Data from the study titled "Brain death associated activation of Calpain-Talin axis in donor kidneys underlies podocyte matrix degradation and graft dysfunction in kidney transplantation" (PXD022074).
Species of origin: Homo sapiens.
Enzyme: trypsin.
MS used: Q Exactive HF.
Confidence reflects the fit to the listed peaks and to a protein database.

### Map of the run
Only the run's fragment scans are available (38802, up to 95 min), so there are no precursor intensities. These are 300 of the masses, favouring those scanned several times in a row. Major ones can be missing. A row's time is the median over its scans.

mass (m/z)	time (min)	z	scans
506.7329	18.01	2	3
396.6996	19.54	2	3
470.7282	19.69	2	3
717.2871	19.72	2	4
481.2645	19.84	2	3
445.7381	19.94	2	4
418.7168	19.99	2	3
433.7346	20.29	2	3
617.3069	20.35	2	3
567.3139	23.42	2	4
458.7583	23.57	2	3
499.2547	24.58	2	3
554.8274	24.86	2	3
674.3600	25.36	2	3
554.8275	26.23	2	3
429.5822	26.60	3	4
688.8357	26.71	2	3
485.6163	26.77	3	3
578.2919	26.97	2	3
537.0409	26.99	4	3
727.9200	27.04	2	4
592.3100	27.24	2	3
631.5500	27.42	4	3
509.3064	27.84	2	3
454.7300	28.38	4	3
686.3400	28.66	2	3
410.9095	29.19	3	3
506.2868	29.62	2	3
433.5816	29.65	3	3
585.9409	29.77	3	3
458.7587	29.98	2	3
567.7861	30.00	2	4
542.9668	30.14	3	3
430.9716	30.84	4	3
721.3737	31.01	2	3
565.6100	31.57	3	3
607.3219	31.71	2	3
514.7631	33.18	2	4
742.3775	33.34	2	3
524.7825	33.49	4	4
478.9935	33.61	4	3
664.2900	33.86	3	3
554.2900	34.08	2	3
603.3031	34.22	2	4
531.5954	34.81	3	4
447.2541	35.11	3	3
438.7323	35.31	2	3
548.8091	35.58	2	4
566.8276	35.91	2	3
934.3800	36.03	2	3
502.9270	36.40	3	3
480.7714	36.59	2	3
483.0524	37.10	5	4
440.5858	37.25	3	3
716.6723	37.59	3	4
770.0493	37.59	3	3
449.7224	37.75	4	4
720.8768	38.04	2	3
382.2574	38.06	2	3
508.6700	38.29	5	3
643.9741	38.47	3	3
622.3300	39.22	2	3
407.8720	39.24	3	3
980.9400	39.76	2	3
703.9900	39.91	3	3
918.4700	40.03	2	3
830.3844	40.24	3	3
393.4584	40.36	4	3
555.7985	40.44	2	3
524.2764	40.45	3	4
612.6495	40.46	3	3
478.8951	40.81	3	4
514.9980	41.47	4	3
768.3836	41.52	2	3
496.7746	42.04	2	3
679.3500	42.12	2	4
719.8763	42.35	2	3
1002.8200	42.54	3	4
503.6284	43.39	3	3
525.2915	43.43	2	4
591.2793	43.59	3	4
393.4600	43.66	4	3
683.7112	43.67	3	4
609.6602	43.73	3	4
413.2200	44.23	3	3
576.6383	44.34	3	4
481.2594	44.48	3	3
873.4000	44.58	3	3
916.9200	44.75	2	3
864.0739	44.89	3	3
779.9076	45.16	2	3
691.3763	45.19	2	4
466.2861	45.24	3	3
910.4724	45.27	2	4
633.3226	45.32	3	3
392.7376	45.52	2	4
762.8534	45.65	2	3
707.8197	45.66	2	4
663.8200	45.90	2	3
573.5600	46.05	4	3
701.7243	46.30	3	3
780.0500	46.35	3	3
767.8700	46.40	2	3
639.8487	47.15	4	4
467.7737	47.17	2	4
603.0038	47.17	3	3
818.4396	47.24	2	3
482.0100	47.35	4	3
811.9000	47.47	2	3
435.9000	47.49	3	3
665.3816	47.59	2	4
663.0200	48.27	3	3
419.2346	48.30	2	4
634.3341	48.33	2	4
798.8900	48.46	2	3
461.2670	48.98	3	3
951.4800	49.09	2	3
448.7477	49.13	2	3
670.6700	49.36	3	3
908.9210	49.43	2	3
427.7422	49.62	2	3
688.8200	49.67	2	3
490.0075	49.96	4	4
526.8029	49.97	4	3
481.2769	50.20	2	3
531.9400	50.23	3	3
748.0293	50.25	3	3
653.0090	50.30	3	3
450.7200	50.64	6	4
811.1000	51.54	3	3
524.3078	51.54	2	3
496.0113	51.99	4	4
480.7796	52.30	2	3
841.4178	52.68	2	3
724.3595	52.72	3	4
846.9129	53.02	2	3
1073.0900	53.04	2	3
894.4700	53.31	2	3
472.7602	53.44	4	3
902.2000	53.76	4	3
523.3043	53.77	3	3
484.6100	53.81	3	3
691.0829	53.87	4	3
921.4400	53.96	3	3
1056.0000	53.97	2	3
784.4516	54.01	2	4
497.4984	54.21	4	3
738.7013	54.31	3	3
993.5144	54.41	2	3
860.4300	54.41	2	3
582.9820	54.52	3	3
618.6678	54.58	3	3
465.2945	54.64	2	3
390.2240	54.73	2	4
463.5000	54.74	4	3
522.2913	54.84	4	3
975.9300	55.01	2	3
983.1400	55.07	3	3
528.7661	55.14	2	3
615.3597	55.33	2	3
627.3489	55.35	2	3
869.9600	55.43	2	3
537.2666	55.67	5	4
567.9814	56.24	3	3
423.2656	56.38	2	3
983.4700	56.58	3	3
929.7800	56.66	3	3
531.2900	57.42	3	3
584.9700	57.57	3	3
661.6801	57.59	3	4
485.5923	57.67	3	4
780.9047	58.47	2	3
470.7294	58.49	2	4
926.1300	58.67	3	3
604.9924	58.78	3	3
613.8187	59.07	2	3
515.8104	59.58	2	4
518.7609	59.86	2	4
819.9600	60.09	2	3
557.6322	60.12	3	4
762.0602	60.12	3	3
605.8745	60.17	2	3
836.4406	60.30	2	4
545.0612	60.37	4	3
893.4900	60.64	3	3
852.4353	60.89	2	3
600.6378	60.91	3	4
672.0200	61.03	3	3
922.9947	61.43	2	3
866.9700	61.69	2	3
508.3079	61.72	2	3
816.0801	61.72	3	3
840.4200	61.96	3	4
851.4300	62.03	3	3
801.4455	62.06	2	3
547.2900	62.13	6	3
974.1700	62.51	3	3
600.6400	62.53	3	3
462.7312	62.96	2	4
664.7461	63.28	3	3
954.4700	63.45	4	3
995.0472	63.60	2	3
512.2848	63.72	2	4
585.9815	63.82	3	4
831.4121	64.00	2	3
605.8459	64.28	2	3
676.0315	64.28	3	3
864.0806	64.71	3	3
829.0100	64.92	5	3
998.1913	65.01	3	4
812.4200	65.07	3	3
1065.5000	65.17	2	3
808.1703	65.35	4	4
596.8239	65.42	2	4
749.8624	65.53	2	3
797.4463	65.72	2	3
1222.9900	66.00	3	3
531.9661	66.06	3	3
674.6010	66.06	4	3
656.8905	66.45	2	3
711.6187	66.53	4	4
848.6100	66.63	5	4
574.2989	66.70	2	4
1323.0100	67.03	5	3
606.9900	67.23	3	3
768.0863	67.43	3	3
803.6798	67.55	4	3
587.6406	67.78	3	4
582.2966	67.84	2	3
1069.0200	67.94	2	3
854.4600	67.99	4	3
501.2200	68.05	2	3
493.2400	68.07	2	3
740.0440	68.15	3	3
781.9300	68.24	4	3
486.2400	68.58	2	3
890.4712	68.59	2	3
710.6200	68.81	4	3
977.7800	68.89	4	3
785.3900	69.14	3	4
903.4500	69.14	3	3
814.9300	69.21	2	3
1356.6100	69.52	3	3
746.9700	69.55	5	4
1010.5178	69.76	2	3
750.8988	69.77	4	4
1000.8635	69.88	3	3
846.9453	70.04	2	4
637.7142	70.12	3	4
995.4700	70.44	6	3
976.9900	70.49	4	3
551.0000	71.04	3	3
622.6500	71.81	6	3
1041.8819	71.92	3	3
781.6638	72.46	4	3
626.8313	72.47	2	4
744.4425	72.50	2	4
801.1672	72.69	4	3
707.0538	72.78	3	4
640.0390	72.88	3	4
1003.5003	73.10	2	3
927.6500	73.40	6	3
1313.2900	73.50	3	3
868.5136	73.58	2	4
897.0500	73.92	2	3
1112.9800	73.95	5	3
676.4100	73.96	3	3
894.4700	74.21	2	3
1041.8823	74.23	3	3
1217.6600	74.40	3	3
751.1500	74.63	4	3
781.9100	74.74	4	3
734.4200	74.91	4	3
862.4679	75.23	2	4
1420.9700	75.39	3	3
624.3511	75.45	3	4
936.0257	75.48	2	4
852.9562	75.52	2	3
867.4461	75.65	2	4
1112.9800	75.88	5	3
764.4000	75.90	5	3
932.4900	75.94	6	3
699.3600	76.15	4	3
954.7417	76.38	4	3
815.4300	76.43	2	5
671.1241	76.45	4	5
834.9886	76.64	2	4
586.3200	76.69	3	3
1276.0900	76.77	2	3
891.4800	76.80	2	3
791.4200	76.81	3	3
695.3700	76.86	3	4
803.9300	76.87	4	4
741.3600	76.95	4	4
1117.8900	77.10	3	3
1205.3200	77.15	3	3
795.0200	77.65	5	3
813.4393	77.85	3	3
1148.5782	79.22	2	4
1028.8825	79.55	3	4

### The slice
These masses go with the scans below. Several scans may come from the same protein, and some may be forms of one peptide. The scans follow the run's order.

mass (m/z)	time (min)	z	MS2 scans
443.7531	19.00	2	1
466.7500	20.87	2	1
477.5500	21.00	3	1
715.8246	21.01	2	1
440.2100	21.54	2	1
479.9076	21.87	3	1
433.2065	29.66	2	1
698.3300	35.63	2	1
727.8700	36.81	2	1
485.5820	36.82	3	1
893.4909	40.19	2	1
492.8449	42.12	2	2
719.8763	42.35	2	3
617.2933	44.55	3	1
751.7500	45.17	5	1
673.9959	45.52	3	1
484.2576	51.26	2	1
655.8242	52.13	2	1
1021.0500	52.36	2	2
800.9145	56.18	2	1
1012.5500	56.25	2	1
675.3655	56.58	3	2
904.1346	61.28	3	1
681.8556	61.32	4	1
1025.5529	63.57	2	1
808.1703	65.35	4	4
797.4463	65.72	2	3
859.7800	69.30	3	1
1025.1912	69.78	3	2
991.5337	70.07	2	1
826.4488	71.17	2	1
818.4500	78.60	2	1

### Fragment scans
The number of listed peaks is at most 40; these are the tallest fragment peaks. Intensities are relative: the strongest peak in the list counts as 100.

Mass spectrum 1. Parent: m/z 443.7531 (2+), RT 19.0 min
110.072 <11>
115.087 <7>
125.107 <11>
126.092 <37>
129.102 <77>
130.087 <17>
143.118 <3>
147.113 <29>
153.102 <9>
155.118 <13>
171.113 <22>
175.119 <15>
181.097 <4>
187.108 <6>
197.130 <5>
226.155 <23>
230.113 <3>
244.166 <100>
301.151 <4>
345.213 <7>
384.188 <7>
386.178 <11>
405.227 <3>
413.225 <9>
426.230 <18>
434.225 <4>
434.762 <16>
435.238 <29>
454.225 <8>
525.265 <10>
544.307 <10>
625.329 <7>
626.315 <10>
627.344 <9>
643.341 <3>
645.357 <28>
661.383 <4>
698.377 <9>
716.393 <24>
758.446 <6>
Peptide candidates:
#1 [Acetyl]-KATGAATPK, 90%
Source protein: Histone H1.4 (H1-4, P10412)
Interpreted peaks: 147.113 [y1], 244.166 [y2], 345.213 [y3], 544.307 [y6], 645.357 [y7], 716.393 [y8], 171.113 [b1], 643.341 [b7], 129.102 [y1-H2O], 130.087 [y1-NH3], 226.155 [y2-H2O], 627.344 [y7-H2O], 698.377 [y8-H2O], 454.225 [b5-NH3], 525.265 [b6-NH3], 625.329 [b7-H2O], 626.315 [b7-NH3], 143.118 [a1], 435.238 [parent-NH3++], 230.113 [internal-ATG], 301.151 [internal-ATGA]

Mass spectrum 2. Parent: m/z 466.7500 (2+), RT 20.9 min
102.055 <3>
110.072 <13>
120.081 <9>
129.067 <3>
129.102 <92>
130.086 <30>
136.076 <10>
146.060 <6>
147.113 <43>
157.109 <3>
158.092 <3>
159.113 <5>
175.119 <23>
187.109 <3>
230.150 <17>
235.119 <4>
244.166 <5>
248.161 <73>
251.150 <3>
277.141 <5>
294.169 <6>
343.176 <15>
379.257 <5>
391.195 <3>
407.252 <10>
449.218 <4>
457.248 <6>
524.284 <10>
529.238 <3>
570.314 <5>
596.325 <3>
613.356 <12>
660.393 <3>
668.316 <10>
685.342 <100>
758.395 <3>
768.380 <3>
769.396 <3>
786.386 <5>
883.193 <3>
Peptide candidates:
#1 RHIYDTK, 99%
Source protein: Calponin-2 (CNN2, Q99439)
Interpreted peaks: 147.113 [y1], 248.161 [y2], 294.169 [b2], 407.252 [b3], 570.314 [b4], 685.342 [b5], 343.176 [b5++], 786.386 [b6], 129.102 [y1-H2O], 130.086 [y1-NH3], 230.150 [y2-H2O], 277.141 [b2-NH3], 668.316 [b5-NH3], 768.380 [b6-H2O], 379.257 [a3], 758.395 [a6], 251.150 [internal-HI], 529.238 [internal-HIYD], 110.072 [immonium H], 136.076 [immonium Y]

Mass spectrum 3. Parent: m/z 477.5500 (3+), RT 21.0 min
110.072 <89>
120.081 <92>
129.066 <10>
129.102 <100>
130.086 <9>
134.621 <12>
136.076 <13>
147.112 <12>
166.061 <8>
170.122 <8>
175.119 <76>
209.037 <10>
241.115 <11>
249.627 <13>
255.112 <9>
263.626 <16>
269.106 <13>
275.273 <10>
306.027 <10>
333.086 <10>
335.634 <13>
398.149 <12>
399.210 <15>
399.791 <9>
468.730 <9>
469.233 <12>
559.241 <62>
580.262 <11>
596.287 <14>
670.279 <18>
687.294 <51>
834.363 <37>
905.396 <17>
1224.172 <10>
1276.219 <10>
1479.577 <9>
Peptide candidates:
#1 KEMHAFQC[Carbamidomethyl]SHR, 99%
Source protein: Phenazine biosynthesis-like domain-containing protein (PBLD, P30039)
Interpreted peaks: 175.119 [y1], 399.210 [y3], 559.241 [y4], 687.294 [y5], 834.363 [y6], 905.396 [y7], 263.626 [b4++], 670.279 [y5-NH3], 241.115 [b2-NH3], 255.112 [b4-NH3++], 269.106 [internal-MH], 398.149 [internal-EMH], 110.072 [immonium H], 120.081 [immonium F]

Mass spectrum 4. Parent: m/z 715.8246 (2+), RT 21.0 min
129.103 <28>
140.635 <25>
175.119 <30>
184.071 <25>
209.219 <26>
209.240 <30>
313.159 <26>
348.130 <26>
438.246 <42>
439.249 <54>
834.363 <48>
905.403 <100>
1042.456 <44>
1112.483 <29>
Same neutral mass as scan 3, in a different charge state and at about the same time. The peaks in common include scan 3's y1, y6 and y7.
Peptide candidates:
#1 KEMHAFQC[Carbamidomethyl]SHR, 90%
Source protein: Phenazine biosynthesis-like domain-containing protein (PBLD, P30039)
Interpreted peaks: 175.119 [y1], 834.363 [y6], 905.403 [y7], 1042.456 [y8]

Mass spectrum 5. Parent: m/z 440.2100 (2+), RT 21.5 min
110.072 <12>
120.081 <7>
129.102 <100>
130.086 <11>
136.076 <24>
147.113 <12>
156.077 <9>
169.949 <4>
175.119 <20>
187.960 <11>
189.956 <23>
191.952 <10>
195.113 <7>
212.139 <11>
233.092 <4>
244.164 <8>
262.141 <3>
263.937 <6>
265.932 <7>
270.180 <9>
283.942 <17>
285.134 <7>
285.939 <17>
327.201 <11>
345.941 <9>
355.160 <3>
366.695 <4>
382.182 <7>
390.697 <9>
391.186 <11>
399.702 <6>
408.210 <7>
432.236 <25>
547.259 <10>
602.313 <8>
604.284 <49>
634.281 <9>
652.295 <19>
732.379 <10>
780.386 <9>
Peptide candidates:
#1 M[Oxidation]KGDWAR, 99%
Source protein: Phospholipid phosphatase 1 (PLPP1, O14494)
Interpreted peaks: 175.119 [y1], 432.236 [y3], 547.259 [y4], 604.284 [y5], 732.379 [y6], 366.695 [y6++], 212.139 [b2-CH4SO], 408.210 [parent-CH4SO++]

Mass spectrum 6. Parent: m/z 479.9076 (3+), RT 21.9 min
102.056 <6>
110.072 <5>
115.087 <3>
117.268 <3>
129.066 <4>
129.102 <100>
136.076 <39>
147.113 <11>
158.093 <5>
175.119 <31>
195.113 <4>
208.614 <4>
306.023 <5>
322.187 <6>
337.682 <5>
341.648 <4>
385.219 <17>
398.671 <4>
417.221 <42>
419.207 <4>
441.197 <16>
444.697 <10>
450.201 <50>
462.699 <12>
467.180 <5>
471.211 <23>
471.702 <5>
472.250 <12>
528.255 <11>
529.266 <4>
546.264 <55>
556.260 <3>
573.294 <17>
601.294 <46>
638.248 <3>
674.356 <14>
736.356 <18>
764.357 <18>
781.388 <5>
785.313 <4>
Peptide candidates:
#1 RLDSEYKEGGQR, 99%
Source protein: Transmembrane protein 19 (TMEM19, Q96HH6)
Interpreted peaks: 175.119 [y1], 417.221 [y4], 546.264 [y5], 674.356 [y6], 337.682 [y6++], 385.219 [b3], 472.250 [b4], 601.294 [b5], 764.357 [b6], 158.093 [y1-NH3], 528.255 [y5-H2O], 102.056 [immonium E], 136.076 [immonium Y]

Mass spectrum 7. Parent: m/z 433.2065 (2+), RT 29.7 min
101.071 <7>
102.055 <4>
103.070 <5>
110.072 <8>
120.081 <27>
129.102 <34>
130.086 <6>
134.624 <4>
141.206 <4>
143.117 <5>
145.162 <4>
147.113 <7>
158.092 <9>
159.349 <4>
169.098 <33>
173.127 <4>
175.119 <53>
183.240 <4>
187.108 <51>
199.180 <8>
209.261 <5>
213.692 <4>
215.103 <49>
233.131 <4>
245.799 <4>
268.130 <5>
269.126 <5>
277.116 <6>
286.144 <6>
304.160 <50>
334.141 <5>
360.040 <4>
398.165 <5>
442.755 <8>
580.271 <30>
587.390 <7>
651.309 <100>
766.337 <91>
Peptide candidates:
#1 VDAFEER, 99%
Source protein: Thiopurine S-methyltransferase (TPMT, P51580)
Interpreted peaks: 175.119 [y1], 304.160 [y2], 580.271 [y4], 651.309 [y5], 766.337 [y6], 215.103 [b2], 158.092 [y1-NH3], 268.130 [b3-H2O], 187.108 [a2], 277.116 [internal-FE], 334.141 [internal-DAF], 102.055 [immonium E], 120.081 [immonium F]

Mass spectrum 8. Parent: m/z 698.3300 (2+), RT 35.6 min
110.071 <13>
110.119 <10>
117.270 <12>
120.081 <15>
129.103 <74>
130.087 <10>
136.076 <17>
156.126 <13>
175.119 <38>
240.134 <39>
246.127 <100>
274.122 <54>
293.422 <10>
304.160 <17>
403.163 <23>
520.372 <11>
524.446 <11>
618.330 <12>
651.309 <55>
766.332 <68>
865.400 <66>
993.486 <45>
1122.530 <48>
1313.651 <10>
Against scan 7, this peptide measures about 530.25 Da heavier. Recurring here: scan 7's y1, y2, y5 and y6.
Peptide candidates:
#1 C[Carbamidomethyl]LEKVDAFEER, 99%
Source protein: Thiopurine S-methyltransferase (TPMT, P51580)
Interpreted peaks: 175.119 [y1], 304.160 [y2], 651.309 [y5], 766.332 [y6], 865.400 [y7], 993.486 [y8], 1122.530 [y9], 274.122 [b2], 403.163 [b3], 246.127 [a2], 120.081 [immonium F]

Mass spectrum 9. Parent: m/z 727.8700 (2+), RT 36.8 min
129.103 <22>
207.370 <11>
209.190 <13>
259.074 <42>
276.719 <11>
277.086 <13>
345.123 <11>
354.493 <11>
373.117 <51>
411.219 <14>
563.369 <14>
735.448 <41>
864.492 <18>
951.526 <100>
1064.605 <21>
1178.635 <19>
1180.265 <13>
Peptide candidates:
#1 EM[Oxidation]NLSETAFIRK, 99%
Source protein: Phenazine biosynthesis-like domain-containing protein (PBLD, P30039)
Interpreted peaks: 563.369 [y4], 735.448 [y6], 864.492 [y7], 951.526 [y8], 1064.605 [y9], 1178.635 [y10], 277.086 [b2], 129.103 [y1-H2O], 259.074 [b2-H2O], 373.117 [b3-H2O]

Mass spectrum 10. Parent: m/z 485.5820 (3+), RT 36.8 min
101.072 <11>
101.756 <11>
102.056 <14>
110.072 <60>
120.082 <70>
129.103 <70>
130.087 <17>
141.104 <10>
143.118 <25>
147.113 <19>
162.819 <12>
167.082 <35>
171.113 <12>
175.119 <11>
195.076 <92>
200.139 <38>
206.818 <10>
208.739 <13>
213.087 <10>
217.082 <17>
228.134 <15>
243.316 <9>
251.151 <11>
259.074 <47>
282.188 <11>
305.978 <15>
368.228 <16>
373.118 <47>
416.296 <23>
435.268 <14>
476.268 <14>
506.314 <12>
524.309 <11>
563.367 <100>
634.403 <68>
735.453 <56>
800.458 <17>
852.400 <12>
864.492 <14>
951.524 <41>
Same neutral mass as scan 9, in a different charge state and at about the same time. Recurring here: that scan's y4, y6, y7 and y8.
Peptide candidates:
#1 EM[Oxidation]NLSETAFIRK, 99%
Source protein: Phenazine biosynthesis-like domain-containing protein (PBLD, P30039)
Interpreted peaks: 147.113 [y1], 416.296 [y3], 563.367 [y4], 282.188 [y4++], 634.403 [y5], 735.453 [y6], 368.228 [y6++], 864.492 [y7], 951.524 [y8], 476.268 [y8++], 129.103 [y1-H2O], 130.087 [y1-NH3], 200.139 [y3-NH3++], 213.087 [b2-CH4SO], 259.074 [b2-H2O], 373.118 [b3-H2O], 102.056 [a1], 217.082 [internal-SE], 228.134 [internal-NL], 120.082 [immonium F]

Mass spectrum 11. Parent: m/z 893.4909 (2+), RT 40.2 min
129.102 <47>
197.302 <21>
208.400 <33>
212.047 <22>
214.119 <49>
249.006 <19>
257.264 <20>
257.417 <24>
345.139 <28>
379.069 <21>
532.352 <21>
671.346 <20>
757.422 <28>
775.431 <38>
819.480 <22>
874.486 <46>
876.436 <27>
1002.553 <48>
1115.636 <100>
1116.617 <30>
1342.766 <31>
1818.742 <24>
Peptide candidates:
#1 VNTENLLQVENTGKVK, 90%
Source protein: Phenazine biosynthesis-like domain-containing protein (PBLD, P30039)
Interpreted peaks: 532.352 [y5], 775.431 [y7], 874.486 [y8], 1002.553 [y9], 1115.636 [y10], 1342.766 [y12], 214.119 [b2], 671.346 [b6], 129.102 [y1-H2O], 757.422 [y7-H2O], 345.139 [internal-NTE]

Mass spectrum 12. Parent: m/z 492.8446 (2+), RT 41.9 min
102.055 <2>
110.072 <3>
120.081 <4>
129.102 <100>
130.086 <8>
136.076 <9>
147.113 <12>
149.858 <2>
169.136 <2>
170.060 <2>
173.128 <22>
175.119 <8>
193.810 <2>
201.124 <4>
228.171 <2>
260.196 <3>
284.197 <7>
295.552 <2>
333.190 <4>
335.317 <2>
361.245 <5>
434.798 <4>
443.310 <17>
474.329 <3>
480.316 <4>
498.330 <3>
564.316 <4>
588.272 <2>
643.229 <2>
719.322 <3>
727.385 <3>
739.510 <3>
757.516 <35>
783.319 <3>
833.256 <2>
Peptide candidates:
#1 VKGLILTLK, 99%
Source protein: Phenazine biosynthesis-like domain-containing protein (PBLD, P30039)
Interpreted peaks: 147.113 [y1], 260.196 [y2], 361.245 [y3], 474.329 [y4], 757.516 [y7], 443.310 [y8++], 228.171 [b2], 129.102 [y1-H2O], 130.086 [y1-NH3], 739.510 [y7-H2O], 434.798 [y8-NH3++], 284.197 [internal-GLI]

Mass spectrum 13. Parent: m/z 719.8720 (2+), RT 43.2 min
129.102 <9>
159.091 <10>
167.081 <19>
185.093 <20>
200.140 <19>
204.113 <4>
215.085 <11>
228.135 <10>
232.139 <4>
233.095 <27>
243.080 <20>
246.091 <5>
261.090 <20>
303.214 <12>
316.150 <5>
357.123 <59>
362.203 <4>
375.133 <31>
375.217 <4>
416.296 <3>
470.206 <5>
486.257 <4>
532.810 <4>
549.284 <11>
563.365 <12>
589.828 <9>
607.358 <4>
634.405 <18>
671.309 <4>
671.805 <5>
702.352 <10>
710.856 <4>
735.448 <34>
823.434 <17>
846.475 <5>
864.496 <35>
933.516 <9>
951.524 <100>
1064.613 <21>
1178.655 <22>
Relative to scan 10, the neutral mass is about 15.99 Da lighter. Shared peaks include that scan's y3, y4, y5, y6, y7 and y8.
Peptide candidates:
#1 EMNLSETAFIRK, 99%
Source protein: Phenazine biosynthesis-like domain-containing protein (PBLD, P30039)
Interpreted peaks: 303.214 [y2], 416.296 [y3], 563.365 [y4], 634.405 [y5], 735.448 [y6], 864.496 [y7], 951.524 [y8], 1064.613 [y9], 532.810 [y9++], 1178.655 [y10], 589.828 [y10++], 261.090 [b2], 375.133 [b3], 129.102 [y1-H2O], 846.475 [y7-H2O], 933.516 [y8-H2O], 243.080 [b2-H2O], 357.123 [b3-H2O], 470.206 [b4-H2O], 233.095 [a2], 710.856 [parent-H2O++], 200.140 [internal-NL-CO], 228.135 [internal-NL], 246.091 [internal-MN]

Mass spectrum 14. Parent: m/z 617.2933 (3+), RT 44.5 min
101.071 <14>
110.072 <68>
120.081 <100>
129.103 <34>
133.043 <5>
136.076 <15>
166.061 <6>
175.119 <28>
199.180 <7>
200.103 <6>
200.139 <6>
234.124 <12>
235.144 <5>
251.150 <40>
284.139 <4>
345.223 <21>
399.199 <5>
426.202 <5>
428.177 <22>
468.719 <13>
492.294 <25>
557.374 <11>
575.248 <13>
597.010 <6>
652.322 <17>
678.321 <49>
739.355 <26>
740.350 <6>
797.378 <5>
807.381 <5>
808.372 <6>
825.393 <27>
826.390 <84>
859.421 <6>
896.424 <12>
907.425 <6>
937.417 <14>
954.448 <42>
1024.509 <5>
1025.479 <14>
Peptide candidates:
#1 LHPTDNFAQSSC[Carbamidomethyl]FGLR, 99%
Source protein: Phenazine biosynthesis-like domain-containing protein (PBLD, P30039)
Interpreted peaks: 175.119 [y1], 345.223 [y3], 492.294 [y4], 652.322 [y5], 739.355 [y6], 826.390 [y7], 954.448 [y8], 1025.479 [y9], 251.150 [b2], 678.321 [b6], 825.393 [b7], 896.424 [b8], 937.417 [y8-NH3], 468.719 [y8-H2O++], 807.381 [b7-H2O], 808.372 [b7-NH3], 200.103 [internal-AQ], 428.177 [internal-PTDN], 575.248 [internal-PTDNF], 101.071 [immonium Q], 110.072 [immonium H], 120.081 [immonium F], 133.043 [immonium C(cam)]

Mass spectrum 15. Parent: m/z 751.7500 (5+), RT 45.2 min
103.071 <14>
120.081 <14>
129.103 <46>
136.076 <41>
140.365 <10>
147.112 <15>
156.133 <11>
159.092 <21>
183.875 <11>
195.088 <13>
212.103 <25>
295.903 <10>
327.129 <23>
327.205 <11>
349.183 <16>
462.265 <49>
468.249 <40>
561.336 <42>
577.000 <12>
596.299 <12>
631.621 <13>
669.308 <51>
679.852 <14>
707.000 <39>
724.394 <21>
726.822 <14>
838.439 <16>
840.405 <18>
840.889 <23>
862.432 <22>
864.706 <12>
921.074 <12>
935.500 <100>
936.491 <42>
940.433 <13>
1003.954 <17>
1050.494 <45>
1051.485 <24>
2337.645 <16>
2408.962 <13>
Peptide candidates:
#1 HGGYKPSDEHKTDLN[Deamidated]PDNLQGGDDLDPNYVLSSR, 50%
#2 HGGYKPSDEHKTDLNPDN[Deamidated]LQGGDDLDPNYVLSSR, 30%
Localization is not certain.
Source protein: Creatine kinase B-type (CKB, P12277), if the peptide is right
Interpreted peaks, taking the likeliest candidate: 349.183 [y3], 462.265 [y4], 561.336 [y5], 724.394 [y6], 838.439 [y7], 935.500 [y8], 468.249 [y8++], 195.088 [b2], 669.308 [b12++], 726.822 [b13++], 840.889 [b15++], 631.621 [b17+++], 1003.954 [b18++], 864.706 [b24+++], 1051.485 [b19-H2O++], 212.103 [internal-PN], 327.129 [internal-PDN], 136.076 [immonium Y]

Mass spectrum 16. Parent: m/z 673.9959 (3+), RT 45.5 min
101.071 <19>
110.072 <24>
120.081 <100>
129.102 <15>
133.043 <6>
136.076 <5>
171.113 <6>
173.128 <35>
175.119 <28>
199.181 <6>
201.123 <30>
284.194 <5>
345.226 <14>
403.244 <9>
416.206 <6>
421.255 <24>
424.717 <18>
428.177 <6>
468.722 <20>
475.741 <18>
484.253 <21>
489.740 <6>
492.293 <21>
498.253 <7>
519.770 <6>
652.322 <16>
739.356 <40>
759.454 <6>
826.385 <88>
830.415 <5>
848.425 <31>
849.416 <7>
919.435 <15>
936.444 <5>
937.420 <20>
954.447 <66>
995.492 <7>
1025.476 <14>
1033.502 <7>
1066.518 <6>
Against scan 14, the neutral mass is about 170.11 Da heavier. Shared peaks include scan 14's y1, y3, y4, y5, y6, y7, y8 and y9. Shifted by that mass: scan 14's b2 to 421.255 (b3 here), b6 to 848.425 (b7 here), b7 to 995.492 (b8 here).
Peptide candidates:
#1 [Acetyl]-KLHPTDNFAQSSC[Carbamidomethyl]FGLR, 85%
#2 K[Acetyl]LHPTDNFAQSSC[Carbamidomethyl]FGLR, 5%
Localization is not certain.
Source protein: Phenazine biosynthesis-like domain-containing protein (PBLD, P30039)
Interpreted peaks, taking the likeliest candidate: 175.119 [y1], 345.226 [y3], 492.293 [y4], 652.322 [y5], 739.356 [y6], 826.385 [y7], 954.447 [y8], 1025.476 [y9], 171.113 [b1], 284.194 [b2], 421.255 [b3], 848.425 [b7], 424.717 [b7++], 995.492 [b8], 498.253 [b8++], 937.420 [y8-NH3], 468.722 [y8-H2O++], 403.244 [b3-H2O], 830.415 [b7-H2O], 416.206 [b7-NH3++], 489.740 [b8-NH3++], 428.177 [internal-PTDN], 101.071 [immonium Q], 110.072 [immonium H], 120.081 [immonium F], 133.043 [immonium C(cam)]

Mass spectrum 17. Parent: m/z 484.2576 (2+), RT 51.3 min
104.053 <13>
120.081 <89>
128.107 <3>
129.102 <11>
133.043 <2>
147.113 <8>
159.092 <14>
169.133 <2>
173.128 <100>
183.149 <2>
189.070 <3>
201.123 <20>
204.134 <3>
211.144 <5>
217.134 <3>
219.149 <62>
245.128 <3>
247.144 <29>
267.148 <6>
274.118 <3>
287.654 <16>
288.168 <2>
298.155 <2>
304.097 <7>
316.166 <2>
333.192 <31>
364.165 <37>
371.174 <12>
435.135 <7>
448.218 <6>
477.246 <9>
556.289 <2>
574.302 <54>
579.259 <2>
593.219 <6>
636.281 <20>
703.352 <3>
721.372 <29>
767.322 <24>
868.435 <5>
Peptide candidates:
#1 VFFPLC[Carbamidomethyl]GK, 99%
Source protein: Thiopurine S-methyltransferase (TPMT, P51580)
Interpreted peaks: 147.113 [y1], 204.134 [y2], 364.165 [y3], 477.246 [y4], 574.302 [y5], 287.654 [y5++], 721.372 [y6], 868.435 [y7], 247.144 [b2], 129.102 [y1-H2O], 219.149 [a2], 183.149 [internal-PL-CO], 211.144 [internal-PL], 217.134 [internal-FP-CO], 245.128 [internal-FP], 371.174 [internal-PLC[Carbamidomethyl]], 120.081 [immonium F], 133.043 [immonium C(cam)]
Looks chimeric with: SLMGMDWK (2+, m/z 484.22): 201.123 [b2], 333.192 [y2], 448.218 [y3], 579.259 [y4], 636.281 [y5], 767.322 [y6]

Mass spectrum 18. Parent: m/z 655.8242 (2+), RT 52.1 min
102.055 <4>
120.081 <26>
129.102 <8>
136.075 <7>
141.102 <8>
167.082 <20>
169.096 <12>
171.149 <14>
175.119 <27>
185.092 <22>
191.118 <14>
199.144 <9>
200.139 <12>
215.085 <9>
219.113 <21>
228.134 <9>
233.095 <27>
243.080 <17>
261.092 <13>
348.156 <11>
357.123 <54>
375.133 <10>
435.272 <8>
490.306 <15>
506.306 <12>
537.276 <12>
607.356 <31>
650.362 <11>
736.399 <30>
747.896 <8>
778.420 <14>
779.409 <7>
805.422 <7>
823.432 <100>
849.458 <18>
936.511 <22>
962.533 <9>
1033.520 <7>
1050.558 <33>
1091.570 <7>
Compared with scan 13, this peptide measures about 128.10 Da lighter. Shared peaks include scan 13's b2 and b3. Shifted by that mass: scan 13's y2 to 175.119 (y1 here), y4 to 435.272 (y3 here), y5 to 506.306 (y4 here), y6 to 607.356 (y5 here), y7 to 736.399 (y6 here).
Peptide candidates:
#1 EMNLSETAFIR, 99%
Source protein: Phenazine biosynthesis-like domain-containing protein (PBLD, P30039)
Interpreted peaks: 175.119 [y1], 435.272 [y3], 506.306 [y4], 607.356 [y5], 736.399 [y6], 823.432 [y7], 936.511 [y8], 1050.558 [y9], 261.092 [b2], 375.133 [b3], 805.422 [y7-H2O], 243.080 [b2-H2O], 357.123 [b3-H2O], 102.055 [a1], 233.095 [a2], 200.139 [internal-NL-CO], 228.134 [internal-NL], 120.081 [immonium F]
Looks chimeric with: FAELAQIYAQR (2+, m/z 655.35): 219.113 [b2], 348.156 [b3], 537.276 [y4], 650.362 [y5], 778.420 [y6], 849.458 [y7]

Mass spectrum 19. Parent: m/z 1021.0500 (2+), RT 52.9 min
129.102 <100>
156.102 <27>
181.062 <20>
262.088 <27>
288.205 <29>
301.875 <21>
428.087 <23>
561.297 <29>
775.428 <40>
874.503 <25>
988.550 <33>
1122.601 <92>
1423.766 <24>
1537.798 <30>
Peptide candidates:
#1 IKNM[Oxidation]NSTLTFVTLSGELR with an M+1 precursor, 85%
Source protein: Phenazine biosynthesis-like domain-containing protein (PBLD, P30039)
Interpreted peaks: 288.205 [y2], 561.297 [y5], 775.428 [y7], 874.503 [y8], 1122.601 [y10], 1423.766 [y13], 1537.798 [y14]

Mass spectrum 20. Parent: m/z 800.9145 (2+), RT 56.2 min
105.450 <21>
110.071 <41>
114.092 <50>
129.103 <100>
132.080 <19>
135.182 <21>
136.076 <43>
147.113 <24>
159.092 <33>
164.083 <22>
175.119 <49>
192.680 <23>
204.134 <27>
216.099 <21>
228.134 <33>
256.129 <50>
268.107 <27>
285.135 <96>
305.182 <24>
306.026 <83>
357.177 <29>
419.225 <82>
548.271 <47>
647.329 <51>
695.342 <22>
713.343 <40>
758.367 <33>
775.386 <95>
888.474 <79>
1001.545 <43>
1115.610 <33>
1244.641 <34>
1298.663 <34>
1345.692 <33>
Peptide candidates:
#1 [Acetyl]-VNTENLLQVENTGK, 75%
Source protein: Phenazine biosynthesis-like domain-containing protein (PBLD, P30039), if the peptide is right
Interpreted peaks: 147.113 [y1], 204.134 [y2], 305.182 [y3], 419.225 [y4], 548.271 [y5], 647.329 [y6], 775.386 [y7], 888.474 [y8], 1001.545 [y9], 1115.610 [y10], 1244.641 [y11], 1345.692 [y12], 256.129 [b2], 357.177 [b3], 713.343 [b6], 129.103 [y1-H2O], 758.367 [y7-NH3], 695.342 [b6-H2O], 114.092 [a1], 228.134 [a2], 216.099 [internal-NT]

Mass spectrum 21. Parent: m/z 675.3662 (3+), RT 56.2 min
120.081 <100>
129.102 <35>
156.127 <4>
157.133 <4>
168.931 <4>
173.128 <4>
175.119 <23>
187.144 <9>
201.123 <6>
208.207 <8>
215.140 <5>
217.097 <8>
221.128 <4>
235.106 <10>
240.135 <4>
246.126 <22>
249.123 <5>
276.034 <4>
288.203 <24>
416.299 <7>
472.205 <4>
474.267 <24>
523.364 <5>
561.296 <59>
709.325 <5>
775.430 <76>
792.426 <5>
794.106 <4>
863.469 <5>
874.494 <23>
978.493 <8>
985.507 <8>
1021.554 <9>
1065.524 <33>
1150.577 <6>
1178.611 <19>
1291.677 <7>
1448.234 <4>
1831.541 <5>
Peptide candidates:
#1 IKNMNSTLTFVTLSGELR, 90%
Source protein: Phenazine biosynthesis-like domain-containing protein (PBLD, P30039)
Interpreted peaks: 175.119 [y1], 288.203 [y2], 474.267 [y4], 561.296 [y5], 775.430 [y7], 874.494 [y8], 1021.554 [y9], 1150.577 [b10], 985.507 [b9-H2O], 173.128 [internal-VT-CO], 187.144 [internal-TL-CO], 201.123 [internal-VT], 215.140 [internal-TL], 221.128 [internal-TF-CO], 249.123 [internal-TF], 120.081 [immonium F]

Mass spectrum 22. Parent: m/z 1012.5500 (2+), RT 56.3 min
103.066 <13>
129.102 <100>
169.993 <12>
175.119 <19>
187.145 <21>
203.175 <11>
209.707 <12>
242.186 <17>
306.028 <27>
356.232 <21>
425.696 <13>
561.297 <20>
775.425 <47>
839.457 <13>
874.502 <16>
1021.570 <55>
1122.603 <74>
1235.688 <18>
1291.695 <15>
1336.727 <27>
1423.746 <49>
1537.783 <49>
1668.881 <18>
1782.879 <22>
Same neutral mass as scan 21, at another charge and at about the same time. Recurring here: scan 21's y1, y5, y7, y8 and y9.
Peptide candidates:
#1 IKNMNSTLTFVTLSGELR, 99%
Source protein: Phenazine biosynthesis-like domain-containing protein (PBLD, P30039)
Interpreted peaks: 175.119 [y1], 561.297 [y5], 775.425 [y7], 874.502 [y8], 1021.570 [y9], 1122.603 [y10], 1235.688 [y11], 1336.727 [y12], 1668.881 [y15], 1782.879 [y16], 242.186 [b2], 356.232 [b3]

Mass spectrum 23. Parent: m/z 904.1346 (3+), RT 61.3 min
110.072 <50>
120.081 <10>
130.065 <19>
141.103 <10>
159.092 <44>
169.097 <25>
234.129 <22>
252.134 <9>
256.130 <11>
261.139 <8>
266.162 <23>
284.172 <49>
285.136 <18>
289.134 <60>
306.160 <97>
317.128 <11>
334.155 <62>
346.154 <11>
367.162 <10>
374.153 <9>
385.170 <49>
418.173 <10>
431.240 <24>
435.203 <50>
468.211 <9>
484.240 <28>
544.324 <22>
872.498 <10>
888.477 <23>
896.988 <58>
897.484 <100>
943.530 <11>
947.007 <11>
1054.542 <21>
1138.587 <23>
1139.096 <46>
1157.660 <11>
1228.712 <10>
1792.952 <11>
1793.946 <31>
Peptide candidates:
#1 WFTPASEVPLC[Carbamidomethyl]GHATLASAAVLFHK, 90%
Source protein: Phenazine biosynthesis-like domain-containing protein (PBLD, P30039)
Interpreted peaks: 284.172 [y2], 431.240 [y3], 544.324 [y4], 872.498 [y8], 943.530 [y9], 1157.660 [y11], 1228.712 [y12], 1792.952 [y17], 896.988 [y17++], 1054.542 [y20++], 1138.587 [y22++], 334.155 [b2], 435.203 [b3], 266.162 [y2-H2O], 888.477 [y17-NH3++], 306.160 [a2], 141.103 [internal-PA-CO], 169.097 [internal-PA], 256.130 [internal-PAS], 285.136 [internal-FH], 385.170 [internal-PASE], 484.240 [internal-PASEV], 110.072 [immonium H], 120.081 [immonium F], 159.092 [immonium W], 897.484 [y17++ iso1], 1139.096 [y22++ iso1]

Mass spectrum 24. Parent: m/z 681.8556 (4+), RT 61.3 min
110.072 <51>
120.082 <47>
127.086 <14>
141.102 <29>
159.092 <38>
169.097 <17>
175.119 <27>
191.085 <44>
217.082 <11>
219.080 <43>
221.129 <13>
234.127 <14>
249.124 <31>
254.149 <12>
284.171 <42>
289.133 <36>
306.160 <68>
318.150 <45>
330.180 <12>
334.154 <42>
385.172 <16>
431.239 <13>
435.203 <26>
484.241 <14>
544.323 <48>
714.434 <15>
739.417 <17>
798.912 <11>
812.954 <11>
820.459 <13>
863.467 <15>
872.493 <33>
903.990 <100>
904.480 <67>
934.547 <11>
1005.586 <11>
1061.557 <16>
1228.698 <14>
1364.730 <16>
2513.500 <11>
Peptide candidates:
#1 WFTPASEVPLC[Propionamide]GHATLASAAVLFHK, 35%
Source protein: Phenazine biosynthesis-like domain-containing protein (PBLD, P30039), if the peptide is right
Interpreted peaks: 284.171 [y2], 431.239 [y3], 544.323 [y4], 714.434 [y6], 872.493 [y8], 1228.698 [y12], 798.912 [y15++], 903.990 [y17++], 1061.557 [y20++], 334.154 [b2], 435.203 [b3], 306.160 [a2], 141.102 [internal-PA-CO], 169.097 [internal-PA], 217.082 [internal-SE], 221.129 [internal-FT-CO], 249.124 [internal-FT], 385.172 [internal-PASE], 484.241 [internal-PASEV], 110.072 [immonium H], 120.082 [immonium F], 159.092 [immonium W]

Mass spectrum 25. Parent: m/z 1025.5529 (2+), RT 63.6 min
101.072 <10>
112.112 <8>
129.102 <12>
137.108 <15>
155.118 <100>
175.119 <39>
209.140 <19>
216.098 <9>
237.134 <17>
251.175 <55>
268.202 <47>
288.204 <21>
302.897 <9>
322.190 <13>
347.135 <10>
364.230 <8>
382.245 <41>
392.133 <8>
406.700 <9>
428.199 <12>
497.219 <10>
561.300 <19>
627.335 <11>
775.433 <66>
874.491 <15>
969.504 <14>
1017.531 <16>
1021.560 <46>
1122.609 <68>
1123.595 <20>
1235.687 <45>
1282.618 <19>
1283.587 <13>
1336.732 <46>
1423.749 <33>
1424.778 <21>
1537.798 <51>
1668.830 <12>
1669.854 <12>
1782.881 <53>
Against scan 22, the neutral mass is about 26.01 Da heavier. Recurring here: that scan's y5, y7, y8, y9, y10, y11, y12 and y16. Shifted by that mass: that scan's b3 to 382.245.
Peptide candidates:
#1 [Delta:H(2)C(2)]-IKNMNSTLTFVTLSGELR, 85%
Source protein: Phenazine biosynthesis-like domain-containing protein (PBLD, P30039)
Interpreted peaks: 175.119 [y1], 288.204 [y2], 561.300 [y5], 775.433 [y7], 874.491 [y8], 1021.560 [y9], 1122.609 [y10], 1235.687 [y11], 1336.732 [y12], 1423.749 [y13], 1537.798 [y14], 1668.830 [y15], 1782.881 [y16], 268.202 [b2], 382.245 [b3], 627.335 [b5], 251.175 [b2-NH3], 364.230 [b3-H2O], 112.112 [a1]

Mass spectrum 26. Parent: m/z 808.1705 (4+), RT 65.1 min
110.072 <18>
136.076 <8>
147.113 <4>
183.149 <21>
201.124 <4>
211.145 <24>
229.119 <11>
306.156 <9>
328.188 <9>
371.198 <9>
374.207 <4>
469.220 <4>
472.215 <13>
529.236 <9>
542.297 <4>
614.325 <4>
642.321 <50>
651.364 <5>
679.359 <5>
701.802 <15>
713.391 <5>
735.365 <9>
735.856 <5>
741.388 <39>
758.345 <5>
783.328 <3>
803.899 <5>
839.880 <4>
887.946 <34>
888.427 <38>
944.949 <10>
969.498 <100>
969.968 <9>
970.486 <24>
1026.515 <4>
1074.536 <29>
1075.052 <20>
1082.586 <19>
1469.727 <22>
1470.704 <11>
Peptide candidates:
#1 RAEDGIVLDLPLYPAHPQDFHEVEDLIK, 90%
Source protein: Phenazine biosynthesis-like domain-containing protein (PBLD, P30039)
Interpreted peaks: 147.113 [y1], 1469.727 [y12], 735.365 [y12++], 803.899 [y13++], 887.946 [y15++], 1074.536 [y18++], 472.215 [b4], 529.236 [b5], 642.321 [b6], 741.388 [b7], 371.198 [b7++], 969.498 [b9], 1082.586 [b10], 614.325 [a6], 713.391 [a7], 183.149 [internal-LP-CO], 201.124 [internal-LD-CO], 211.145 [internal-LP], 229.119 [internal-LD], 306.156 [internal-PAH], 328.188 [internal-VLD], 374.207 [internal-PLY], 469.220 [internal-YPAH], 542.297 [internal-PLYPA], 679.359 [internal-PLYPAH], 110.072 [immonium H], 136.076 [immonium Y]

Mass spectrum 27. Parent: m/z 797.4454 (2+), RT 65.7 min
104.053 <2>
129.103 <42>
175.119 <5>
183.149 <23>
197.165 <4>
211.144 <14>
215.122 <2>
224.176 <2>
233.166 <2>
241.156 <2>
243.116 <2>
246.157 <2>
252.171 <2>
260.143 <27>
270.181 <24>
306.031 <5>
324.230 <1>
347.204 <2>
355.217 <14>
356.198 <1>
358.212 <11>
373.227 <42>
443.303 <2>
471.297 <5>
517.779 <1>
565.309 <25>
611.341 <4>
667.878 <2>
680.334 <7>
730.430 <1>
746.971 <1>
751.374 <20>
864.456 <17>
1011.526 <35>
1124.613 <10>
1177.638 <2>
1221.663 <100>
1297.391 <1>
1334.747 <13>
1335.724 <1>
Peptide candidates:
#1 MKLPIFIADAFTAR, 99%
Source protein: Phenazine biosynthesis-like domain-containing protein (PBLD, P30039)
Interpreted peaks: 175.119 [y1], 246.157 [y2], 347.204 [y3], 565.309 [y5], 680.334 [y6], 751.374 [y7], 864.456 [y8], 1011.526 [y9], 1124.613 [y10], 1221.663 [y11], 611.341 [y11++], 1334.747 [y12], 667.878 [y12++], 260.143 [b2], 373.227 [b3], 730.430 [b6], 243.116 [b2-NH3], 355.217 [b3-H2O], 356.198 [b3-NH3], 183.149 [internal-LP-CO], 211.144 [internal-LP], 324.230 [internal-LPI], 358.212 [internal-PIF], 471.297 [internal-LPIF], 104.053 [immonium M]

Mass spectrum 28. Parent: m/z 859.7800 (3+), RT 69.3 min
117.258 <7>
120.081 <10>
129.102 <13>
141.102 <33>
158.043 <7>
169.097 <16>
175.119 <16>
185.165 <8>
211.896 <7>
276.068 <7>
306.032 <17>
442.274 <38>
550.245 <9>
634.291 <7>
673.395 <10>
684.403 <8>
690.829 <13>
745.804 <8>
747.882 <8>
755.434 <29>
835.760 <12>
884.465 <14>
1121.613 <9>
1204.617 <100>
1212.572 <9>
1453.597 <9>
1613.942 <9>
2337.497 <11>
Peptide candidates:
#1 APPGGC[Carbamidomethyl]EERELALALQEALEPAVR with an M+1 precursor, 90%
Source protein: Exosome complex component MTR3 (EXOSC6, Q5RKV6)
Interpreted peaks: 175.119 [y1], 442.274 [y4], 684.403 [y6], 755.434 [y7], 1204.617 [y22++], 835.760 [y23+++], 169.097 [b2], 634.291 [b12++], 690.829 [b13++], 141.102 [a2]

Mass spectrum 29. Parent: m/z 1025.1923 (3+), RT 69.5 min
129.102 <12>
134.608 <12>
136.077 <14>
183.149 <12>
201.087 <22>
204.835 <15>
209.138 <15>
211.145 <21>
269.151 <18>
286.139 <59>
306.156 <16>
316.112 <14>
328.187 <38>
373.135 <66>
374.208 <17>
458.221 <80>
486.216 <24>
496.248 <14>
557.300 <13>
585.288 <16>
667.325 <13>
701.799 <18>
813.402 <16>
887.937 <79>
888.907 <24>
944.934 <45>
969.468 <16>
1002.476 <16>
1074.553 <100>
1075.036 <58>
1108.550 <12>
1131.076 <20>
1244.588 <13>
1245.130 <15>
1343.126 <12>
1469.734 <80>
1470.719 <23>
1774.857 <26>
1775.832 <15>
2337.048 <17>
Compared with scan 26, the neutral mass is about 156.10 Da lighter. Shared peaks include that scan's y12, y15++ and y18++. Moved by the same mass: that scan's b4 to 316.112 (b3 here), b5 to 373.135 (b4 here), b6 to 486.216 (b5 here), b7 to 585.288 (b6 here), b9 to 813.402 (b8 here).
Peptide candidates:
#1 AEDGIVLDLPLYPAHPQDFHEVEDLIK, 90%
Source protein: Phenazine biosynthesis-like domain-containing protein (PBLD, P30039)
Interpreted peaks: 1469.734 [y12], 1774.857 [y15], 887.937 [y15++], 969.468 [y16++], 1074.553 [y18++], 1131.076 [y19++], 1245.130 [y21++], 201.087 [b2], 316.112 [b3], 373.135 [b4], 486.216 [b5], 585.288 [b6], 813.402 [b8], 129.102 [y1-H2O], 458.221 [a5], 183.149 [internal-LP-CO], 211.145 [internal-LP], 286.139 [internal-DGI], 306.156 [internal-PAH], 328.187 [internal-VLD], 374.208 [internal-PLY], 136.077 [immonium Y]

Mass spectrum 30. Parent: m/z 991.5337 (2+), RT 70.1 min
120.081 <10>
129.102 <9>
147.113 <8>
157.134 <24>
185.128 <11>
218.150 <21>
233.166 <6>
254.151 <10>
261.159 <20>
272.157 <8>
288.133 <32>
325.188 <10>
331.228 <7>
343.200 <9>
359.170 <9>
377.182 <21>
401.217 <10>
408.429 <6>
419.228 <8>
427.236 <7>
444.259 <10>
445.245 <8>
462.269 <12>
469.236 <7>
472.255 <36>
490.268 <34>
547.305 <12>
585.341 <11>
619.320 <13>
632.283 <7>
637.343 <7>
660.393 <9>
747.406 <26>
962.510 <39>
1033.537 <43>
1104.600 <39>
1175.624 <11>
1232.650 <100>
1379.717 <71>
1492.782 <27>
Peptide candidates:
#1 AIGTFLFGAAASQSLTDIAK, 99%
Source protein: Phospholipid phosphatase 1 (PLPP1, O14494)
Interpreted peaks: 147.113 [y1], 218.150 [y2], 331.228 [y3], 547.305 [y5], 660.393 [y6], 962.510 [y9], 1033.537 [y10], 1104.600 [y11], 1175.624 [y12], 1232.650 [y13], 1379.717 [y14], 1492.782 [y15], 185.128 [b2], 343.200 [b4], 490.268 [b5], 129.102 [y1-H2O], 325.188 [b4-H2O], 472.255 [b5-H2O], 585.341 [b6-H2O], 157.134 [a2], 462.269 [a5], 233.166 [internal-FL-CO], 261.159 [internal-FL], 419.228 [internal-IGTF], 120.081 [immonium F]

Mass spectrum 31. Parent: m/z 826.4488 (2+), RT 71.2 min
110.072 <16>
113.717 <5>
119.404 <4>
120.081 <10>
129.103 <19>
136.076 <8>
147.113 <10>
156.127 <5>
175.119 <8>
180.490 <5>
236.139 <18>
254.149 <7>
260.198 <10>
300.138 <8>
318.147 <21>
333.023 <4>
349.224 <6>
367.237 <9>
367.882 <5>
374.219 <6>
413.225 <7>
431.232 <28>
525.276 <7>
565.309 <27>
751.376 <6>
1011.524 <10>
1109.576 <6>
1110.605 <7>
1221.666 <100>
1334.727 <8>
Relative to scan 27, the neutral mass is about 58.01 Da heavier. Recurring here: that scan's y1, y5, y7, y9 and y11. Moved by the same mass: scan 27's b2 to 318.147, b3 to 431.232.
Peptide candidates:
#1 [Acetyl]-M[Oxidation]KLPIFIADAFTAR, 90%
Source protein: Phenazine biosynthesis-like domain-containing protein (PBLD, P30039)
Interpreted peaks: 175.119 [y1], 565.309 [y5], 751.376 [y7], 1011.524 [y9], 1221.666 [y11], 318.147 [b2], 431.232 [b3], 254.149 [b2-CH4SO], 300.138 [b2-H2O], 367.237 [b3-CH4SO], 413.225 [b3-H2O], 120.081 [immonium F]

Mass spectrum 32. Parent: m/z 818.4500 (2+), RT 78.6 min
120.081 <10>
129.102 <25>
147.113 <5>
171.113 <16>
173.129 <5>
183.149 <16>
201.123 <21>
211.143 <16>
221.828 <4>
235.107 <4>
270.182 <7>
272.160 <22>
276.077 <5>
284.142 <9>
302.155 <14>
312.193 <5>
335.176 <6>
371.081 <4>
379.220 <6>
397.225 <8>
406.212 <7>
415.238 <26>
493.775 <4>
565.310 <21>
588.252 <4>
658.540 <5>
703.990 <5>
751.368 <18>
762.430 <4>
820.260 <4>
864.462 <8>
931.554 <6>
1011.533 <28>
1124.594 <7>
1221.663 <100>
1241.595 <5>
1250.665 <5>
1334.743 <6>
Against scan 31, the neutral mass is about 16.00 Da lighter. Recurring here: that scan's y5, y7, y9 and y11. Moved by the same mass: that scan's b2 to 302.155, b3 to 415.238.
Peptide candidates:
#1 [Acetyl]-MKLPIFIADAFTAR, 99%
Source protein: Phenazine biosynthesis-like domain-containing protein (PBLD, P30039)
Interpreted peaks: 565.310 [y5], 751.368 [y7], 864.462 [y8], 1011.533 [y9], 1124.594 [y10], 1221.663 [y11], 1334.743 [y12], 302.155 [b2], 415.238 [b3], 284.142 [b2-H2O], 397.225 [b3-H2O], 183.149 [internal-LP-CO], 211.143 [internal-LP], 120.081 [immonium F]

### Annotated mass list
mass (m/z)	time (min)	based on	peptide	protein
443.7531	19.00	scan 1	[Acetyl]-KATGAATPK	H1-4
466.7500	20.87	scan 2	RHIYDTK	CNN2
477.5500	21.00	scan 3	KEMHAFQC[Carbamidomethyl]SHR	PBLD
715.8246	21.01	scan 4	KEMHAFQC[Carbamidomethyl]SHR	PBLD
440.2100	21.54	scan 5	M[Oxidation]KGDWAR	PLPP1
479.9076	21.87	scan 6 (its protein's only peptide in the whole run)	RLDSEYKEGGQR	TMEM19 (rests on one peptide)
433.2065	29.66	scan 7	VDAFEER	TPMT
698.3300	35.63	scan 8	C[Carbamidomethyl]LEKVDAFEER	TPMT
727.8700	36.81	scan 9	EM[Oxidation]NLSETAFIRK	PBLD
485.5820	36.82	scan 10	EM[Oxidation]NLSETAFIRK	PBLD
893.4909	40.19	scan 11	VNTENLLQVENTGKVK	PBLD
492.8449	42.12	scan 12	VKGLILTLK	PBLD
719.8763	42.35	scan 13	EMNLSETAFIRK	PBLD
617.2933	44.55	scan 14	LHPTDNFAQSSC[Carbamidomethyl]FGLR	PBLD
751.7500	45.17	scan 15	HGGYKPSDEHKTDLN[Deamidated]PDNLQGGDDLDPNYVLSSR (uncertain)	CKB, if the peptide is right
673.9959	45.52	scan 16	[Acetyl]-KLHPTDNFAQSSC[Carbamidomethyl]FGLR (site uncertain)	PBLD
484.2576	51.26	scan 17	VFFPLC[Carbamidomethyl]GK	TPMT
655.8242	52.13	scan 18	EMNLSETAFIR	PBLD
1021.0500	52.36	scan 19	IKNM[Oxidation]NSTLTFVTLSGELR with an M+1 precursor	PBLD
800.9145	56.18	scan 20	[Acetyl]-VNTENLLQVENTGK (uncertain)	PBLD, if the peptide is right
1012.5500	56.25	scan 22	IKNMNSTLTFVTLSGELR	PBLD
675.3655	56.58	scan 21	IKNMNSTLTFVTLSGELR	PBLD
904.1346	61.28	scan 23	WFTPASEVPLC[Carbamidomethyl]GHATLASAAVLFHK	PBLD
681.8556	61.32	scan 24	WFTPASEVPLC[Propionamide]GHATLASAAVLFHK (only a guess)	PBLD, if the peptide is right
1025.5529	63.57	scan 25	[Delta:H(2)C(2)]-IKNMNSTLTFVTLSGELR	PBLD
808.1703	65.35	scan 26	RAEDGIVLDLPLYPAHPQDFHEVEDLIK	PBLD
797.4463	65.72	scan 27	MKLPIFIADAFTAR	PBLD
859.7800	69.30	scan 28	APPGGC[Carbamidomethyl]EERELALALQEALEPAVR with an M+1 precursor	EXOSC6
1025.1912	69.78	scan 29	AEDGIVLDLPLYPAHPQDFHEVEDLIK	PBLD
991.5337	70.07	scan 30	AIGTFLFGAAASQSLTDIAK	PLPP1
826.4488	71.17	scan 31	[Acetyl]-M[Oxidation]KLPIFIADAFTAR	PBLD
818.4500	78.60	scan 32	[Acetyl]-MKLPIFIADAFTAR	PBLD

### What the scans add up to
- Scans 3, 4, 9, 10, 11, 12, 13, 14, 16, 18, 19, 21, 22, 23, 25, 26, 27, 29, 31 and 32: 12 peptides of Phenazine biosynthesis-like domain-containing protein (PBLD, P30039). These scans cover residues 1-14, 41-111, 114-141, 179-201 and 248-258 of its 288 residues. Scans 20 and 24 may belong here too.
- Scans 5 and 30: 2 peptides of Phospholipid phosphatase 1 (PLPP1, O14494). These scans cover residues 101-120 and 190-196 of its 284 residues.
- Scans 7, 8 and 17: 3 peptides of Thiopurine S-methyltransferase (TPMT, P51580). These scans cover residues 65-72 and 216-226 of its 245 residues.